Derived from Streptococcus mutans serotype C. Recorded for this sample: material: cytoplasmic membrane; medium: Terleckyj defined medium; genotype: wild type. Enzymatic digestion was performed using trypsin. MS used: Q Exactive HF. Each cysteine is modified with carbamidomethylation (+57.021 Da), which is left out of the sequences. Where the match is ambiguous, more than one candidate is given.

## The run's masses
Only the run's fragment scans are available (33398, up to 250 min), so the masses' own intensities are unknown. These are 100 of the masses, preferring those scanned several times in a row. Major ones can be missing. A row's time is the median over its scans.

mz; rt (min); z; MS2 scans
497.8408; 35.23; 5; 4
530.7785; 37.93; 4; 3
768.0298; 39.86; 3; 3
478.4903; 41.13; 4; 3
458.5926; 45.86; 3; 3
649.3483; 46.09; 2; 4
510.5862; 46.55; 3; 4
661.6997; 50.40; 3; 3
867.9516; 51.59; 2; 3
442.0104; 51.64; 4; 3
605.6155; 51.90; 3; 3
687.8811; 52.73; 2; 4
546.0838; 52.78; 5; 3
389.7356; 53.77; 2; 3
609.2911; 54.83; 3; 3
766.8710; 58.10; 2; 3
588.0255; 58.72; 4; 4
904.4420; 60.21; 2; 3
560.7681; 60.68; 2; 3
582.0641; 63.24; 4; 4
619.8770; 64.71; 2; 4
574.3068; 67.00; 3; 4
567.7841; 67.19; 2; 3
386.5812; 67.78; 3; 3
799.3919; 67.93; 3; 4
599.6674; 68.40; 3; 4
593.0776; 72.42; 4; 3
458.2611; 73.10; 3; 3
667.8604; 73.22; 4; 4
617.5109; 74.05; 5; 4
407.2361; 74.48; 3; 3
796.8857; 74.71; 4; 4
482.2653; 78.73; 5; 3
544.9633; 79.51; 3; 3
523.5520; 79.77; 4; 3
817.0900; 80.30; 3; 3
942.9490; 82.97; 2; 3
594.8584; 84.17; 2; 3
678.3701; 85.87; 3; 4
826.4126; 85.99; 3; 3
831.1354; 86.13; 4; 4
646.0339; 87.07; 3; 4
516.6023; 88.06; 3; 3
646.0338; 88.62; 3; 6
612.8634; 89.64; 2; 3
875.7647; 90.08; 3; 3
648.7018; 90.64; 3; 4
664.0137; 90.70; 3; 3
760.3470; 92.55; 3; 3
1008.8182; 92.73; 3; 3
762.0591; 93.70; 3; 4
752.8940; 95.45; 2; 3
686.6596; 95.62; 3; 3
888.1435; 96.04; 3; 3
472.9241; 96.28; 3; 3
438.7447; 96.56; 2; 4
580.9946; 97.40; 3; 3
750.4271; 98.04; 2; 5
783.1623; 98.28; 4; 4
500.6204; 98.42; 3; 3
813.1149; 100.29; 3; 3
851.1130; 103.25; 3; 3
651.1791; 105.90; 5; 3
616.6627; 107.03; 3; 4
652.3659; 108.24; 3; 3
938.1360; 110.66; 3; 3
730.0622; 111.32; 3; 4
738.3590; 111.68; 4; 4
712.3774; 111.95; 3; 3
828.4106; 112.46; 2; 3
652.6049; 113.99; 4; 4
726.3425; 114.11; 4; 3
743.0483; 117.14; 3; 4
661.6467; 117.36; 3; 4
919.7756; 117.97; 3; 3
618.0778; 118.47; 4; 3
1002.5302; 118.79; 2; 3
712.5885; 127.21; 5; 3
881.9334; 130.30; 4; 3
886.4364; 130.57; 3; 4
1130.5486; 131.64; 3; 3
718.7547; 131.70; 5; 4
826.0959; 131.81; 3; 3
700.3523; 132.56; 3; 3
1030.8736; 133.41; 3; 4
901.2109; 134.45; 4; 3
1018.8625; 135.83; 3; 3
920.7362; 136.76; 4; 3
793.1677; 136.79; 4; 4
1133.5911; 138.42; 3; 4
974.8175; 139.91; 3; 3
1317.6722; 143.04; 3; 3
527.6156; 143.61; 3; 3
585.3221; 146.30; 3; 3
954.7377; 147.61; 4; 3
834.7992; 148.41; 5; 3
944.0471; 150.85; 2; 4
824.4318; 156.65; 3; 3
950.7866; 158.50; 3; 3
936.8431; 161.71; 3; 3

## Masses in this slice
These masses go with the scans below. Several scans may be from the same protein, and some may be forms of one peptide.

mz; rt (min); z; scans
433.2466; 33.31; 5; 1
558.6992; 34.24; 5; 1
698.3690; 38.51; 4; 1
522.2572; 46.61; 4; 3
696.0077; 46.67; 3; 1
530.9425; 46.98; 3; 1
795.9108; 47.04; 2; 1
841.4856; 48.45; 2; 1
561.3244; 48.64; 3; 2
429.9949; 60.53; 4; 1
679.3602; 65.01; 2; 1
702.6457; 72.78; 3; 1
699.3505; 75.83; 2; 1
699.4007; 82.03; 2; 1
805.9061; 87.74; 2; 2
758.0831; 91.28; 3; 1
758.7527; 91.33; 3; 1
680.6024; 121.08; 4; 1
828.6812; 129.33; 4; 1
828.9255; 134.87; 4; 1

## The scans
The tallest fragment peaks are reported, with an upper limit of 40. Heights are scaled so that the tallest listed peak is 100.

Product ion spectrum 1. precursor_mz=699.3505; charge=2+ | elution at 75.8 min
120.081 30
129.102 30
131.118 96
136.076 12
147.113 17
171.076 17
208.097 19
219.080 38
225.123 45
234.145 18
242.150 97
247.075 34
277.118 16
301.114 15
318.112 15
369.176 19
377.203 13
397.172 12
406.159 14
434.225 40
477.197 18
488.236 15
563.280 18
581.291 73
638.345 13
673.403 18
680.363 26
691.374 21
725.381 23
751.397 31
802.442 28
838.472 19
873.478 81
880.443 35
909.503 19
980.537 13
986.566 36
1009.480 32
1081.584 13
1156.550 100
Candidate peptides:
- LQFEEAVFGTEK (99%)
Source protein: Chaperone protein DnaJ (dnaJ, Q8DWH2)
Ion assignments:
120.081 30 immonium F
129.102 30 y1-H2O
131.118 96 unassigned
136.076 12 unassigned
147.113 17 y1
171.076 17 unassigned
208.097 19 unassigned
219.080 38 unassigned
225.123 45 b2-NH3
234.145 18 unassigned
242.150 97 b2
247.075 34 unassigned
277.118 16 int(FE)
301.114 15 unassigned
318.112 15 unassigned
369.176 19 unassigned
377.203 13 y3
397.172 12 unassigned
406.159 14 int(FEE)
434.225 40 y4
477.197 18 int(FEEA)
488.236 15 unassigned
563.280 18 y5-H2O
581.291 73 y5
638.345 13 unassigned
673.403 18 unassigned
680.363 26 y6
691.374 21 unassigned
725.381 23 unassigned
751.397 31 y7
802.442 28 unassigned
838.472 19 unassigned
873.478 81 unassigned
880.443 35 y8
909.503 19 unassigned
980.537 13 unassigned
986.566 36 unassigned
1009.480 32 y9
1081.584 13 unassigned
1156.550 100 y10

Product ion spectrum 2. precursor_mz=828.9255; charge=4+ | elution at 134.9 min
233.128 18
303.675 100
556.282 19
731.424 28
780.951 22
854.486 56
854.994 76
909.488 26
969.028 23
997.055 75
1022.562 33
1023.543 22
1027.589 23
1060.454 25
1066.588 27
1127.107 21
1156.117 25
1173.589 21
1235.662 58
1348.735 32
Candidate peptides:
- LAGQGEAGFN[+0.9840]GGPYGDLFVIINVLKSDKFER (85%)
- other (15%)
Source protein: Chaperone protein DnaJ (dnaJ, Q8DWH2)
Ion assignments:
233.128 18 unassigned
303.675 100 unassigned
556.282 19 b6
731.424 28 y12++
780.951 22 y13++
854.486 56 y14++
854.994 76 y14++ M+1
909.488 26 y7
969.028 23 unassigned
997.055 75 y17++
1022.562 33 y8
1023.543 22 unassigned
1027.589 23 unassigned
1060.454 25 b12
1066.588 27 unassigned
1127.107 21 y19++
1156.117 25 unassigned
1173.589 21 unassigned
1235.662 58 y10
1348.735 32 y11

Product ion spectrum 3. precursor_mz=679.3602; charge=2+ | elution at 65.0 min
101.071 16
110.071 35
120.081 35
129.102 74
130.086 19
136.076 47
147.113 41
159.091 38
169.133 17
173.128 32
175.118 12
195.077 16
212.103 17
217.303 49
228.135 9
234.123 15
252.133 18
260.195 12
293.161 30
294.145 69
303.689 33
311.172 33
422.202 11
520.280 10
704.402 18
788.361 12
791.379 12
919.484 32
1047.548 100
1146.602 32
Candidate peptides:
- NPVGASQALEMIK (99%)
Source protein: Lipid II isoglutaminyl synthase (glutamine-hydrolyzing) subunit MurT (murT, A0AAX1K405)
Ion assignments:
101.071 16 immonium Q
110.071 35 unassigned
120.081 35 unassigned
129.102 74 y1-H2O
130.086 19 y1-NH3
136.076 47 unassigned
147.113 41 y1
159.091 38 unassigned
169.133 17 unassigned
173.128 32 unassigned
175.118 12 unassigned
195.077 16 b2-NH3
212.103 17 b2
217.303 49 unassigned
228.135 9 int(VGA)
234.123 15 unassigned
252.133 18 unassigned
260.195 12 y2
293.161 30 b3-H2O
294.145 69 b3-NH3
303.689 33 unassigned
311.172 33 b3
422.202 11 b5-NH3
520.280 10 y4
704.402 18 y6
788.361 12 unassigned
791.379 12 unassigned
919.484 32 y8
1047.548 100 y10
1146.602 32 unassigned

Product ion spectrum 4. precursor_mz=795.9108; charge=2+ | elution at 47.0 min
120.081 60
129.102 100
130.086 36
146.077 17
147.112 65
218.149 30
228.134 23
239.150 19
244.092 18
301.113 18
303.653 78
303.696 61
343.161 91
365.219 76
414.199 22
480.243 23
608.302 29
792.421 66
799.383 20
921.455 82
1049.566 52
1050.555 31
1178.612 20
Candidate peptides:
- LNDAQKEALQDFAK (99%)
Source protein: Chaperone protein DnaJ (dnaJ, Q8DWH2)
Ion assignments:
120.081 60 immonium F
129.102 100 y1-H2O
130.086 36 y1-NH3
146.077 17 unassigned
147.112 65 y1
218.149 30 y2
228.134 23 b2
239.150 19 unassigned
244.092 18 int(QD)
301.113 18 int(NDA)
303.653 78 unassigned
303.696 61 unassigned
343.161 91 b3
365.219 76 y3
414.199 22 b4
480.243 23 y4
608.302 29 y5
792.421 66 y7
799.383 20 b7
921.455 82 y8
1049.566 52 y9
1050.555 31 unassigned
1178.612 20 unassigned

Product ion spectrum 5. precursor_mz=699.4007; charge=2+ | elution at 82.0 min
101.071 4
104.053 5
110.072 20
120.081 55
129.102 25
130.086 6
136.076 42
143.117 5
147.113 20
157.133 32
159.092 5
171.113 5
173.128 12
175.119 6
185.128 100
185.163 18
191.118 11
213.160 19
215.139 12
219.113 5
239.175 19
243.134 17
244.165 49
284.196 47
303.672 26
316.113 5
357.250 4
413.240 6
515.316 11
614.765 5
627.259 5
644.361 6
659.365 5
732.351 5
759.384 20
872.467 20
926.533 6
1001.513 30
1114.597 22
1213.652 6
Candidate peptides:
- IAVLEIDEASLPK (99%)
Source protein: Lipid II isoglutaminyl synthase (glutamine-hydrolyzing) subunit MurT (murT, A0AAX1K405)
Ion assignments:
101.071 4 unassigned
104.053 5 unassigned
110.072 20 unassigned
120.081 55 unassigned
129.102 25 y1-H2O
130.086 6 y1-NH3
136.076 42 unassigned
143.117 5 int(AV-CO)
147.113 20 y1
157.133 32 a2
159.092 5 unassigned
171.113 5 int(AV)
173.128 12 unassigned
175.119 6 unassigned
185.128 100 b2
185.163 18 int(VL-CO)
191.118 11 unassigned
213.160 19 int(VL)
215.139 12 int(LE-CO)
219.113 5 unassigned
239.175 19 unassigned
243.134 17 int(LE)
244.165 49 y2
284.196 47 b3
303.672 26 unassigned
316.113 5 int(DEA)
357.250 4 y3
413.240 6 int(AVLE)
515.316 11 y5
614.765 5 unassigned
627.259 5 unassigned
644.361 6 y6
659.365 5 unassigned
732.351 5 unassigned
759.384 20 y7
872.467 20 y8
926.533 6 unassigned
1001.513 30 y9
1114.597 22 y10
1213.652 6 y11

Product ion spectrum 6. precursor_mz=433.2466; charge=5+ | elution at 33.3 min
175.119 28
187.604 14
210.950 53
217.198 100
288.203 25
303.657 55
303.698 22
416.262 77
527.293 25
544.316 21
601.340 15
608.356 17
Candidate peptides:
- QSHKVSVKIPAGVETGQQIR (90%)
Source protein: Chaperone protein DnaJ (dnaJ, Q8DWH2)
Ion assignments:
175.119 28 y1
187.604 14 unassigned
210.950 53 unassigned
217.198 100 unassigned
288.203 25 y2
303.657 55 unassigned
303.698 22 unassigned
416.262 77 y3
527.293 25 y4-NH3
544.316 21 y4
601.340 15 y5
608.356 17 unassigned

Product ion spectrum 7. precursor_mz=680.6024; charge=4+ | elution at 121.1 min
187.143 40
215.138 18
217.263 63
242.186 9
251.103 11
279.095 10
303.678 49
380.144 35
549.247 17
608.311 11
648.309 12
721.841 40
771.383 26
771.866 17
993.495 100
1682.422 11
Candidate peptides:
- ITDYLKPSLFVFTNIFRDQMDR (90%)
Source protein: Lipid II isoglutaminyl synthase (glutamine-hydrolyzing) subunit MurT (murT, A0AAX1K405)
Ion assignments:
187.143 40 a2
215.138 18 b2
217.263 63 unassigned
242.186 9 int(LK)
251.103 11 int(DY-CO)
279.095 10 int(DY)
303.678 49 unassigned
380.144 35 int(TDY)
549.247 17 y4
608.311 11 unassigned
648.309 12 y10++
721.841 40 y11++
771.383 26 y12++
771.866 17 unassigned
993.495 100 y16++
1682.422 11 unassigned

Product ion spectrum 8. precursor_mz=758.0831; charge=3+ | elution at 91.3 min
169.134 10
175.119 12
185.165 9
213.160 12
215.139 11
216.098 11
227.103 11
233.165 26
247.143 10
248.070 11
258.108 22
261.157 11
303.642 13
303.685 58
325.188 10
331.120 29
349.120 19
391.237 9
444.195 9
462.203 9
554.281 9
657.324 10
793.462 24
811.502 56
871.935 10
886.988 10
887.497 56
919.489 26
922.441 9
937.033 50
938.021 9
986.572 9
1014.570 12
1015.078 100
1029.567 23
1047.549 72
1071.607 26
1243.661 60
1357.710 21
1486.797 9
Candidate peptides:
- SCTLVLIKNPVGASQALEMIK (90%)
Source protein: Lipid II isoglutaminyl synthase (glutamine-hydrolyzing) subunit MurT (murT, A0AAX1K405)
Ion assignments:
169.134 10 unassigned
175.119 12 unassigned
185.165 9 unassigned
213.160 12 unassigned
215.139 11 unassigned
216.098 11 int(GAS)
227.103 11 unassigned
233.165 26 unassigned
247.143 10 unassigned
248.070 11 b2
258.108 22 unassigned
261.157 11 unassigned
303.642 13 unassigned
303.685 58 unassigned
325.188 10 int(PVGA)
331.120 29 unassigned
349.120 19 b3
391.237 9 y3
444.195 9 b4-H2O
462.203 9 b4
554.281 9 unassigned
657.324 10 unassigned
793.462 24 unassigned
811.502 56 unassigned
871.935 10 unassigned
886.988 10 unassigned
887.497 56 unassigned
919.489 26 y8
922.441 9 unassigned
937.033 50 unassigned
938.021 9 unassigned
986.572 9 unassigned
1014.570 12 unassigned
1015.078 100 unassigned
1029.567 23 b9
1047.549 72 y10
1071.607 26 unassigned
1243.661 60 y12
1357.710 21 y13
1486.797 9 unassigned

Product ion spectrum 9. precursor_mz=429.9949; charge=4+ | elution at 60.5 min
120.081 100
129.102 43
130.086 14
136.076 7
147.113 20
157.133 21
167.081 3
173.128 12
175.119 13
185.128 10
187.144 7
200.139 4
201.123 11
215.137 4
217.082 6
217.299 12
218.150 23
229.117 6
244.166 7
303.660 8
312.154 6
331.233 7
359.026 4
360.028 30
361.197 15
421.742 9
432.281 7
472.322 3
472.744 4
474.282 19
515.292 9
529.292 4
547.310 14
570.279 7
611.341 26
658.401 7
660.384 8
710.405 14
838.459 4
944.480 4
Candidate peptides:
- IALKCDKDILDTLAK (99%)
Source protein: Lipid II isoglutaminyl synthase (glutamine-hydrolyzing) subunit MurT (murT, A0AAX1K405)
Ion assignments:
120.081 100 unassigned
129.102 43 y1-H2O
130.086 14 y1-NH3
136.076 7 unassigned
147.113 20 y1
157.133 21 a2
167.081 3 unassigned
173.128 12 unassigned
175.119 13 unassigned
185.128 10 b2
187.144 7 unassigned
200.139 4 y2-H2O
201.123 11 y2-NH3
215.137 4 unassigned
217.082 6 unassigned
217.299 12 unassigned
218.150 23 y2
229.117 6 unassigned
244.166 7 unassigned
303.660 8 unassigned
312.154 6 unassigned
331.233 7 y3
359.026 4 unassigned
360.028 30 unassigned
361.197 15 unassigned
421.742 9 unassigned
432.281 7 y4
472.322 3 unassigned
472.744 4 b8++
474.282 19 unassigned
515.292 9 unassigned
529.292 4 b9++
547.310 14 y5
570.279 7 unassigned
611.341 26 unassigned
658.401 7 unassigned
660.384 8 y6
710.405 14 unassigned
838.459 4 unassigned
944.480 4 b8

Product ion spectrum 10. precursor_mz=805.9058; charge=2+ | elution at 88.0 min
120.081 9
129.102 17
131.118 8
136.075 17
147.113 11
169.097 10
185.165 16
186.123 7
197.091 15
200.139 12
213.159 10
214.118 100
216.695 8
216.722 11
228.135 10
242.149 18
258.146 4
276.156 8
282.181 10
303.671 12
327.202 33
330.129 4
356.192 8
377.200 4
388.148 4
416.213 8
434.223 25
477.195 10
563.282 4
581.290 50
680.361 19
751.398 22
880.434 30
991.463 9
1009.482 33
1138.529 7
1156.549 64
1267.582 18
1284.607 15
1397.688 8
Against scan 1, the neutral mass is about 213.11 Da heavier. Recurring here: scan 1's y3, y4, y5, y6, y7, y8, y9 and y10.
Candidate peptides:
- VNLQFEEAVFGTEK (99%)
Source protein: Chaperone protein DnaJ (dnaJ, Q8DWH2)
Ion assignments:
120.081 9 immonium F
129.102 17 y1-H2O
131.118 8 unassigned
136.075 17 unassigned
147.113 11 y1
169.097 10 unassigned
185.165 16 unassigned
186.123 7 a2
197.091 15 b2-NH3
200.139 12 int(NL-CO)
213.159 10 unassigned
214.118 100 b2
216.695 8 unassigned
216.722 11 unassigned
228.135 10 int(NL)
242.149 18 int(LQ)
258.146 4 y2-H2O
276.156 8 y2
282.181 10 unassigned
303.671 12 unassigned
327.202 33 b3
330.129 4 int(EEA)
356.192 8 int(NLQ)
377.200 4 y3
388.148 4 unassigned
416.213 8 y4-H2O
434.223 25 y4
477.195 10 int(FEEA)
563.282 4 y5-H2O
581.290 50 y5
680.361 19 y6
751.398 22 y7
880.434 30 y8
991.463 9 y9-H2O
1009.482 33 y9
1138.529 7 y10-H2O
1156.549 64 y10
1267.582 18 y11-NH3
1284.607 15 y11
1397.688 8 y12

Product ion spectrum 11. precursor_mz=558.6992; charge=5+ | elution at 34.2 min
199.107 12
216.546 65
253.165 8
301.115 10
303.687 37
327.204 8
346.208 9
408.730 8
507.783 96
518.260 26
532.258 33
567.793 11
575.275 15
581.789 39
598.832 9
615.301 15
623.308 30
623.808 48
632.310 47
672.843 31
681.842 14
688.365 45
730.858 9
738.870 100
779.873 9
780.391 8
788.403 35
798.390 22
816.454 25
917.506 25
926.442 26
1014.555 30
Candidate peptides:
- LRGNGQGDQHVTVNVVTPTKLNDAQK (99%)
Source protein: Chaperone protein DnaJ (dnaJ, Q8DWH2)
Ion assignments:
199.107 12 int(TP)
216.546 65 unassigned
253.165 8 b2-NH3
301.115 10 int(QGD)
303.687 37 unassigned
327.204 8 int(PTK)
346.208 9 y3
408.730 8 y7++
507.783 96 y9++
518.260 26 unassigned
532.258 33 b10++
567.793 11 unassigned
575.275 15 y5
581.789 39 b11++
598.832 9 y11-H2O++
615.301 15 unassigned
623.308 30 b12-H2O++
623.808 48 b12-NH3++
632.310 47 b12++
672.843 31 b13-H2O++
681.842 14 b13++
688.365 45 y6
730.858 9 unassigned
738.870 100 b14++
779.873 9 unassigned
780.391 8 unassigned
788.403 35 b15++
798.390 22 b8
816.454 25 y7
917.506 25 y8
926.442 26 b9
1014.555 30 y9

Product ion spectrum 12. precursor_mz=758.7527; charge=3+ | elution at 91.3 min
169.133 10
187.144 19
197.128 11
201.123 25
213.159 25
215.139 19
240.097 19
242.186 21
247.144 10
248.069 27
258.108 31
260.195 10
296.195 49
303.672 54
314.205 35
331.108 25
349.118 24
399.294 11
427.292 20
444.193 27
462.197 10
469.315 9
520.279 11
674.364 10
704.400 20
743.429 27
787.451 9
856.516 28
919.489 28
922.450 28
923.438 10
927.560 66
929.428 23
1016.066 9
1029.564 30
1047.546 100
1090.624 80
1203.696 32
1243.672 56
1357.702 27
Candidate peptides:
- SCTLVLIKNPVGASQALEMIK as its M+2 isotope (99%)
Source protein: Lipid II isoglutaminyl synthase (glutamine-hydrolyzing) subunit MurT (murT, A0AAX1K405)
Ion assignments:
169.133 10 unassigned
187.144 19 unassigned
197.128 11 unassigned
201.123 25 unassigned
213.159 25 unassigned
215.139 19 unassigned
240.097 19 unassigned
242.186 21 y2-H2O
247.144 10 unassigned
248.069 27 b2
258.108 31 unassigned
260.195 10 y2
296.195 49 int(TLV-H2O)
303.672 54 unassigned
314.205 35 int(TLV)
331.108 25 b3-H2O
349.118 24 b3
399.294 11 unassigned
427.292 20 int(TLVL)
444.193 27 b4-H2O
462.197 10 b4
469.315 9 int(LIKN)
520.279 11 y4
674.364 10 b6
704.400 20 y6
743.429 27 unassigned
787.451 9 b7
856.516 28 unassigned
919.489 28 y8
922.450 28 unassigned
923.438 10 unassigned
927.560 66 unassigned
929.428 23 unassigned
1016.066 9 unassigned
1029.564 30 b9
1047.546 100 y10
1090.624 80 unassigned
1203.696 32 unassigned
1243.672 56 y12
1357.702 27 y13

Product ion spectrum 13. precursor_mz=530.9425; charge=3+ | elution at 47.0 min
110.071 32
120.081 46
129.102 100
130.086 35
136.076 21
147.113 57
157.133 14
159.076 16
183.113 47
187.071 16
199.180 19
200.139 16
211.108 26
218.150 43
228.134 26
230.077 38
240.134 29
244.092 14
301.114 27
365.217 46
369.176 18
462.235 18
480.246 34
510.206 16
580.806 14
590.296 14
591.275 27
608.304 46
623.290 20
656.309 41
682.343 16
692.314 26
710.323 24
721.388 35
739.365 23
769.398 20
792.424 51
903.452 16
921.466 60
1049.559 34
The same neutral mass as scan 4, in a different charge state and at about the same time. Shared peaks include scan 4's y1, y2, y3, y4, y5, y7, y8 and y9.
Candidate peptides:
- LNDAQKEALQDFAK (99%)
Source protein: Chaperone protein DnaJ (dnaJ, Q8DWH2)
Ion assignments:
110.071 32 unassigned
120.081 46 immonium F
129.102 100 y1-H2O
130.086 35 y1-NH3
136.076 21 unassigned
147.113 57 y1
157.133 14 unassigned
159.076 16 int(DA-CO)
183.113 47 y3++
187.071 16 int(DA)
199.180 19 unassigned
200.139 16 a2
211.108 26 b2-NH3
218.150 43 y2
228.134 26 b2
230.077 38 int(ND)
240.134 29 unassigned
244.092 14 int(QD)
301.114 27 int(NDA)
365.217 46 y3
369.176 18 unassigned
462.235 18 y4-H2O
480.246 34 y4
510.206 16 unassigned
580.806 14 unassigned
590.296 14 y5-H2O
591.275 27 y5-NH3
608.304 46 y5
623.290 20 unassigned
656.309 41 unassigned
682.343 16 y12++
692.314 26 unassigned
710.323 24 unassigned
721.388 35 y6
739.365 23 y13++
769.398 20 unassigned
792.424 51 y7
903.452 16 y8-H2O
921.466 60 y8
1049.559 34 y9

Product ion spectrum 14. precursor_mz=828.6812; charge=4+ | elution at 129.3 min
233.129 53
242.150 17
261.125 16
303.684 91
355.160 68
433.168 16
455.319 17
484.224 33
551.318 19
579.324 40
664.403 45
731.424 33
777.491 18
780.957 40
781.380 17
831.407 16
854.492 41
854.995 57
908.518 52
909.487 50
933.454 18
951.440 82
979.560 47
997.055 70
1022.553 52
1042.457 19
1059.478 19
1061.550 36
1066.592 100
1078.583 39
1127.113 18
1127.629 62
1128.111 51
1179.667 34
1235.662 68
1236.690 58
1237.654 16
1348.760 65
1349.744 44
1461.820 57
Compared with scan 2, the neutral mass is about 0.98 Da lighter. Recurring here: that scan's y8, y10, y11, y12++, y13++, y14++, y17++ and y19++. Moved by the same mass: scan 2's b12 to 1059.478.
Candidate peptides:
- LAGQGEAGFNGGPYGDLFVIINVLKSDKFER (90%)
Source protein: Chaperone protein DnaJ (dnaJ, Q8DWH2)
Ion assignments:
233.129 53 unassigned
242.150 17 b3
261.125 16 unassigned
303.684 91 unassigned
355.160 68 unassigned
433.168 16 int(PYGD)
455.319 17 unassigned
484.224 33 unassigned
551.318 19 unassigned
579.324 40 y4
664.403 45 unassigned
731.424 33 y12++
777.491 18 unassigned
780.957 40 y13++
781.380 17 y6
831.407 16 b9
854.492 41 y14++
854.995 57 y14++ M+1
908.518 52 unassigned
909.487 50 y7
933.454 18 unassigned
951.440 82 unassigned
979.560 47 unassigned
997.055 70 y17++
1022.553 52 y8
1042.457 19 b12-NH3
1059.478 19 b12
1061.550 36 unassigned
1066.592 100 unassigned
1078.583 39 y18++
1127.113 18 y19++
1127.629 62 unassigned
1128.111 51 unassigned
1179.667 34 unassigned
1235.662 68 y10
1236.690 58 unassigned
1237.654 16 unassigned
1348.760 65 y11
1349.744 44 unassigned
1461.820 57 y12

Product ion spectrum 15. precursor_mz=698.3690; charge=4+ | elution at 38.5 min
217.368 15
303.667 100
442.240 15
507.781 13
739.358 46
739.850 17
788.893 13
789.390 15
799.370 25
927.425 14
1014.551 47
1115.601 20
Against scan 11, the neutral mass is about 0.99 Da heavier. The peaks in common include scan 11's y9 and y9++. Shifted by that mass, divided by the ion's charge: scan 11's b8 to 799.370, b9 to 927.425, b14++ to 739.358, b15++ to 788.893.
Candidate peptides:
- LRGN[+0.9840]GQGDQHVTVNVVTPTKLNDAQK (85%)
- other (15%)
Source protein: Chaperone protein DnaJ (dnaJ, Q8DWH2)
Ion assignments:
217.368 15 unassigned
303.667 100 unassigned
442.240 15 b4
507.781 13 y9++
739.358 46 b14++
739.850 17 unassigned
788.893 13 b15++
789.390 15 b15++ M+1
799.370 25 b8
927.425 14 b9
1014.551 47 y9
1115.601 20 y10

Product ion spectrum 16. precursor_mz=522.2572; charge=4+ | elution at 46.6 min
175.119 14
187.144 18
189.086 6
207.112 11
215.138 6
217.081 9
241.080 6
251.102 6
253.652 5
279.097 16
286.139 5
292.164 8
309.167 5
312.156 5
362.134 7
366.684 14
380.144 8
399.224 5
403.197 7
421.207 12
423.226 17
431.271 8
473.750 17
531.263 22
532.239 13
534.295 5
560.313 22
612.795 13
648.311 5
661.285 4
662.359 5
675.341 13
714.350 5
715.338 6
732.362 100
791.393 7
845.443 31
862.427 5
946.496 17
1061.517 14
Candidate peptides:
- YKEIQEAYDTLGDEQKR (99%)
Source protein: Chaperone protein DnaJ (dnaJ, Q8DWH2)
Ion assignments:
175.119 14 y1
187.144 18 int(TL-CO)
189.086 6 int(DT-CO)
207.112 11 unassigned
215.138 6 int(TL)
217.081 9 int(DT)
241.080 6 unassigned
251.102 6 int(YD-CO)
253.652 5 unassigned
279.097 16 int(YD)
286.139 5 int(LGD)
292.164 8 b2
309.167 5 unassigned
312.156 5 unassigned
362.134 7 int(YDT-H2O)
366.684 14 y6++
380.144 8 int(YDT)
399.224 5 unassigned
403.197 7 b3-H2O
421.207 12 b3
423.226 17 y7++
431.271 8 y3
473.750 17 y8++
531.263 22 y9++
532.239 13 unassigned
534.295 5 b4
560.313 22 y4
612.795 13 y10++
648.311 5 y11++
661.285 4 unassigned
662.359 5 unassigned
675.341 13 y5
714.350 5 y6-H2O
715.338 6 y6-NH3
732.362 100 y6
791.393 7 b6
845.443 31 y7
862.427 5 b7
946.496 17 y8
1061.517 14 y9

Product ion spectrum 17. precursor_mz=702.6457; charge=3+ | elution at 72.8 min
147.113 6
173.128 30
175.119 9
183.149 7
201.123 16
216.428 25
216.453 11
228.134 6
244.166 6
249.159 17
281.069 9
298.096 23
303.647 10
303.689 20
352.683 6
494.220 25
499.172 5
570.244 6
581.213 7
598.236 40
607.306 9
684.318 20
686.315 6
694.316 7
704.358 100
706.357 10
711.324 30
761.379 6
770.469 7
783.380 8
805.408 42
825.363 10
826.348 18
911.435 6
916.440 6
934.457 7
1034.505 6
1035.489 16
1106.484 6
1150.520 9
Candidate peptides:
- CHGSGVINMDTQ[+0.9840]TPLGMMR (95%)
Source protein: Chaperone protein DnaJ (dnaJ, Q8DWH2)
Ion assignments:
147.113 6 unassigned
173.128 30 unassigned
175.119 9 y1
183.149 7 unassigned
201.123 16 unassigned
216.428 25 unassigned
216.453 11 unassigned
228.134 6 int(IN)
244.166 6 unassigned
249.159 17 unassigned
281.069 9 unassigned
298.096 23 b2
303.647 10 unassigned
303.689 20 unassigned
352.683 6 y6++
494.220 25 y4
499.172 5 b5
570.244 6 a6
581.213 7 unassigned
598.236 40 b6
607.306 9 y5
684.318 20 unassigned
686.315 6 unassigned
694.316 7 unassigned
704.358 100 y6
706.357 10 unassigned
711.324 30 b7
761.379 6 unassigned
770.469 7 unassigned
783.380 8 unassigned
805.408 42 y7
825.363 10 b8
826.348 18 unassigned
911.435 6 unassigned
916.440 6 y8-H2O
934.457 7 y8
1034.505 6 unassigned
1035.489 16 y9
1106.484 6 unassigned
1150.520 9 y10

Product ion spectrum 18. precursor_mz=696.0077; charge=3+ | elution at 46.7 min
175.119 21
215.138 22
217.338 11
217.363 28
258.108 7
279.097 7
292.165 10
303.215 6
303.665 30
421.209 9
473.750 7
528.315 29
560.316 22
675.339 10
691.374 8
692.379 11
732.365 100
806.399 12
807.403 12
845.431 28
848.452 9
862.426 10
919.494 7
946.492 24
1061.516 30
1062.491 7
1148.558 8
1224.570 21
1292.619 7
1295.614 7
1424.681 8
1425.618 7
The same neutral mass as scan 16, at another charge and at about the same time. Recurring here: scan 16's y1, y4, y5, y6, y7, y8, y8++ and y9.
Candidate peptides:
- YKEIQEAYDTLGDEQKR (99%)
Source protein: Chaperone protein DnaJ (dnaJ, Q8DWH2)
Ion assignments:
175.119 21 y1
215.138 22 int(TL)
217.338 11 unassigned
217.363 28 unassigned
258.108 7 int(QE)
279.097 7 int(YD)
292.165 10 b2
303.215 6 y2
303.665 30 unassigned
421.209 9 b3
473.750 7 y8++
528.315 29 unassigned
560.316 22 y4
675.339 10 y5
691.374 8 unassigned
692.379 11 unassigned
732.365 100 y6
806.399 12 unassigned
807.403 12 unassigned
845.431 28 y7
848.452 9 unassigned
862.426 10 b7
919.494 7 unassigned
946.492 24 y8
1061.516 30 y9
1062.491 7 unassigned
1148.558 8 unassigned
1224.570 21 y10
1292.619 7 unassigned
1295.614 7 y11
1424.681 8 y12
1425.618 7 unassigned

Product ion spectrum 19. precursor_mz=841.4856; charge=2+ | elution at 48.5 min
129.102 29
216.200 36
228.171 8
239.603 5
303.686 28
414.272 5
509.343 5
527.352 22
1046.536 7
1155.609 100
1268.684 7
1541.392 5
Candidate peptides:
- VSVKIPAGVETGQQIR (60%)
- other (40%)
Source protein: Chaperone protein DnaJ (dnaJ, Q8DWH2), if the peptide is right
Ion assignments:
129.102 29 unassigned
216.200 36 unassigned
228.171 8 int(VK)
239.603 5 unassigned
303.686 28 unassigned
414.272 5 b4
509.343 5 b5-H2O
527.352 22 b5
1046.536 7 unassigned
1155.609 100 y11
1268.684 7 y12
1541.392 5 unassigned

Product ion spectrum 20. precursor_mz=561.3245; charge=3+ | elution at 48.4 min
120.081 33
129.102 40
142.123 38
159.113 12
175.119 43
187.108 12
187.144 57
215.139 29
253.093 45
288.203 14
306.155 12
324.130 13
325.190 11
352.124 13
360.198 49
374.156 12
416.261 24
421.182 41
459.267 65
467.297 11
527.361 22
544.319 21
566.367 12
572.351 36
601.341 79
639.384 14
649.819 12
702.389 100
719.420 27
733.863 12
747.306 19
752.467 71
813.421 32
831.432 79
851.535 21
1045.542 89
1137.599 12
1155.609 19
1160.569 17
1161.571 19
Compared with scan 6, this peptide measures about 480.24 Da lighter. The peaks in common include scan 6's y1, y2, y3, y4 and y5.
Candidate peptides:
- VSVKIPAGVETGQQIR (99%)
Source protein: Chaperone protein DnaJ (dnaJ, Q8DWH2)
Ion assignments:
120.081 33 unassigned
129.102 40 unassigned
142.123 38 unassigned
159.113 12 a2
175.119 43 y1
187.108 12 b2
187.144 57 unassigned
215.139 29 unassigned
253.093 45 unassigned
288.203 14 y2
306.155 12 unassigned
324.130 13 unassigned
325.190 11 unassigned
352.124 13 unassigned
360.198 49 unassigned
374.156 12 unassigned
416.261 24 y3
421.182 41 unassigned
459.267 65 unassigned
467.297 11 unassigned
527.361 22 unassigned
544.319 21 y4
566.367 12 unassigned
572.351 36 unassigned
601.341 79 y5
639.384 14 unassigned
649.819 12 unassigned
702.389 100 y6
719.420 27 unassigned
733.863 12 unassigned
747.306 19 unassigned
752.467 71 b8
813.421 32 y7-H2O
831.432 79 y7
851.535 21 b9
1045.542 89 unassigned
1137.599 12 y11-H2O
1155.609 19 y11
1160.569 17 unassigned
1161.571 19 unassigned

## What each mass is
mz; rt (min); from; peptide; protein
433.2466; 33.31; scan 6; QSHKVSVKIPAGVETGQQIR; dnaJ
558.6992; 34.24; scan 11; LRGNGQGDQHVTVNVVTPTKLNDAQK; dnaJ
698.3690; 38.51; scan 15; LRGN[+0.9840]GQGDQHVTVNVVTPTKLNDAQK; dnaJ
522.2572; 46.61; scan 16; YKEIQEAYDTLGDEQKR; dnaJ
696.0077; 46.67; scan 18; YKEIQEAYDTLGDEQKR; dnaJ
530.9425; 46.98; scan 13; LNDAQKEALQDFAK; dnaJ
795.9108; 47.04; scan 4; LNDAQKEALQDFAK; dnaJ
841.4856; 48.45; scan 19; VSVKIPAGVETGQQIR (uncertain); dnaJ, if the peptide is right
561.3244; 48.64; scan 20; VSVKIPAGVETGQQIR; dnaJ
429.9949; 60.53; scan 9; IALKCDKDILDTLAK; murT
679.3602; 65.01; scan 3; NPVGASQALEMIK; murT
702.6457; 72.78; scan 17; CHGSGVINMDTQ[+0.9840]TPLGMMR; dnaJ
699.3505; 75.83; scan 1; LQFEEAVFGTEK; dnaJ
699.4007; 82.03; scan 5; IAVLEIDEASLPK; murT
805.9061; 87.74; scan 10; VNLQFEEAVFGTEK; dnaJ
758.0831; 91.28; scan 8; SCTLVLIKNPVGASQALEMIK; murT
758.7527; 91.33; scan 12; SCTLVLIKNPVGASQALEMIK as its M+2 isotope; murT
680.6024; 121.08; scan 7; ITDYLKPSLFVFTNIFRDQMDR; murT
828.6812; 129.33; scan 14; LAGQGEAGFNGGPYGDLFVIINVLKSDKFER; dnaJ
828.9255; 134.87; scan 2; LAGQGEAGFN[+0.9840]GGPYGDLFVIINVLKSDKFER; dnaJ

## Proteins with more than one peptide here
- Scans 1, 2, 4, 6, 10, 11, 13, 14, 15, 16, 17, 18 and 20: 9 peptides of Chaperone protein DnaJ (dnaJ, Q8DWH2). These scans cover residues 46-62, 123-136, 166-184, 214-264 and 319-352 of its 377 residues. Scan 19 may belong here too.
- Scans 3, 5, 7, 8, 9 and 12: 5 peptides of Lipid II isoglutaminyl synthase (glutamine-hydrolyzing) subunit MurT (murT, A0AAX1K405). These scans cover residues 32-46, 106-140 and 314-334 of its 447 residues.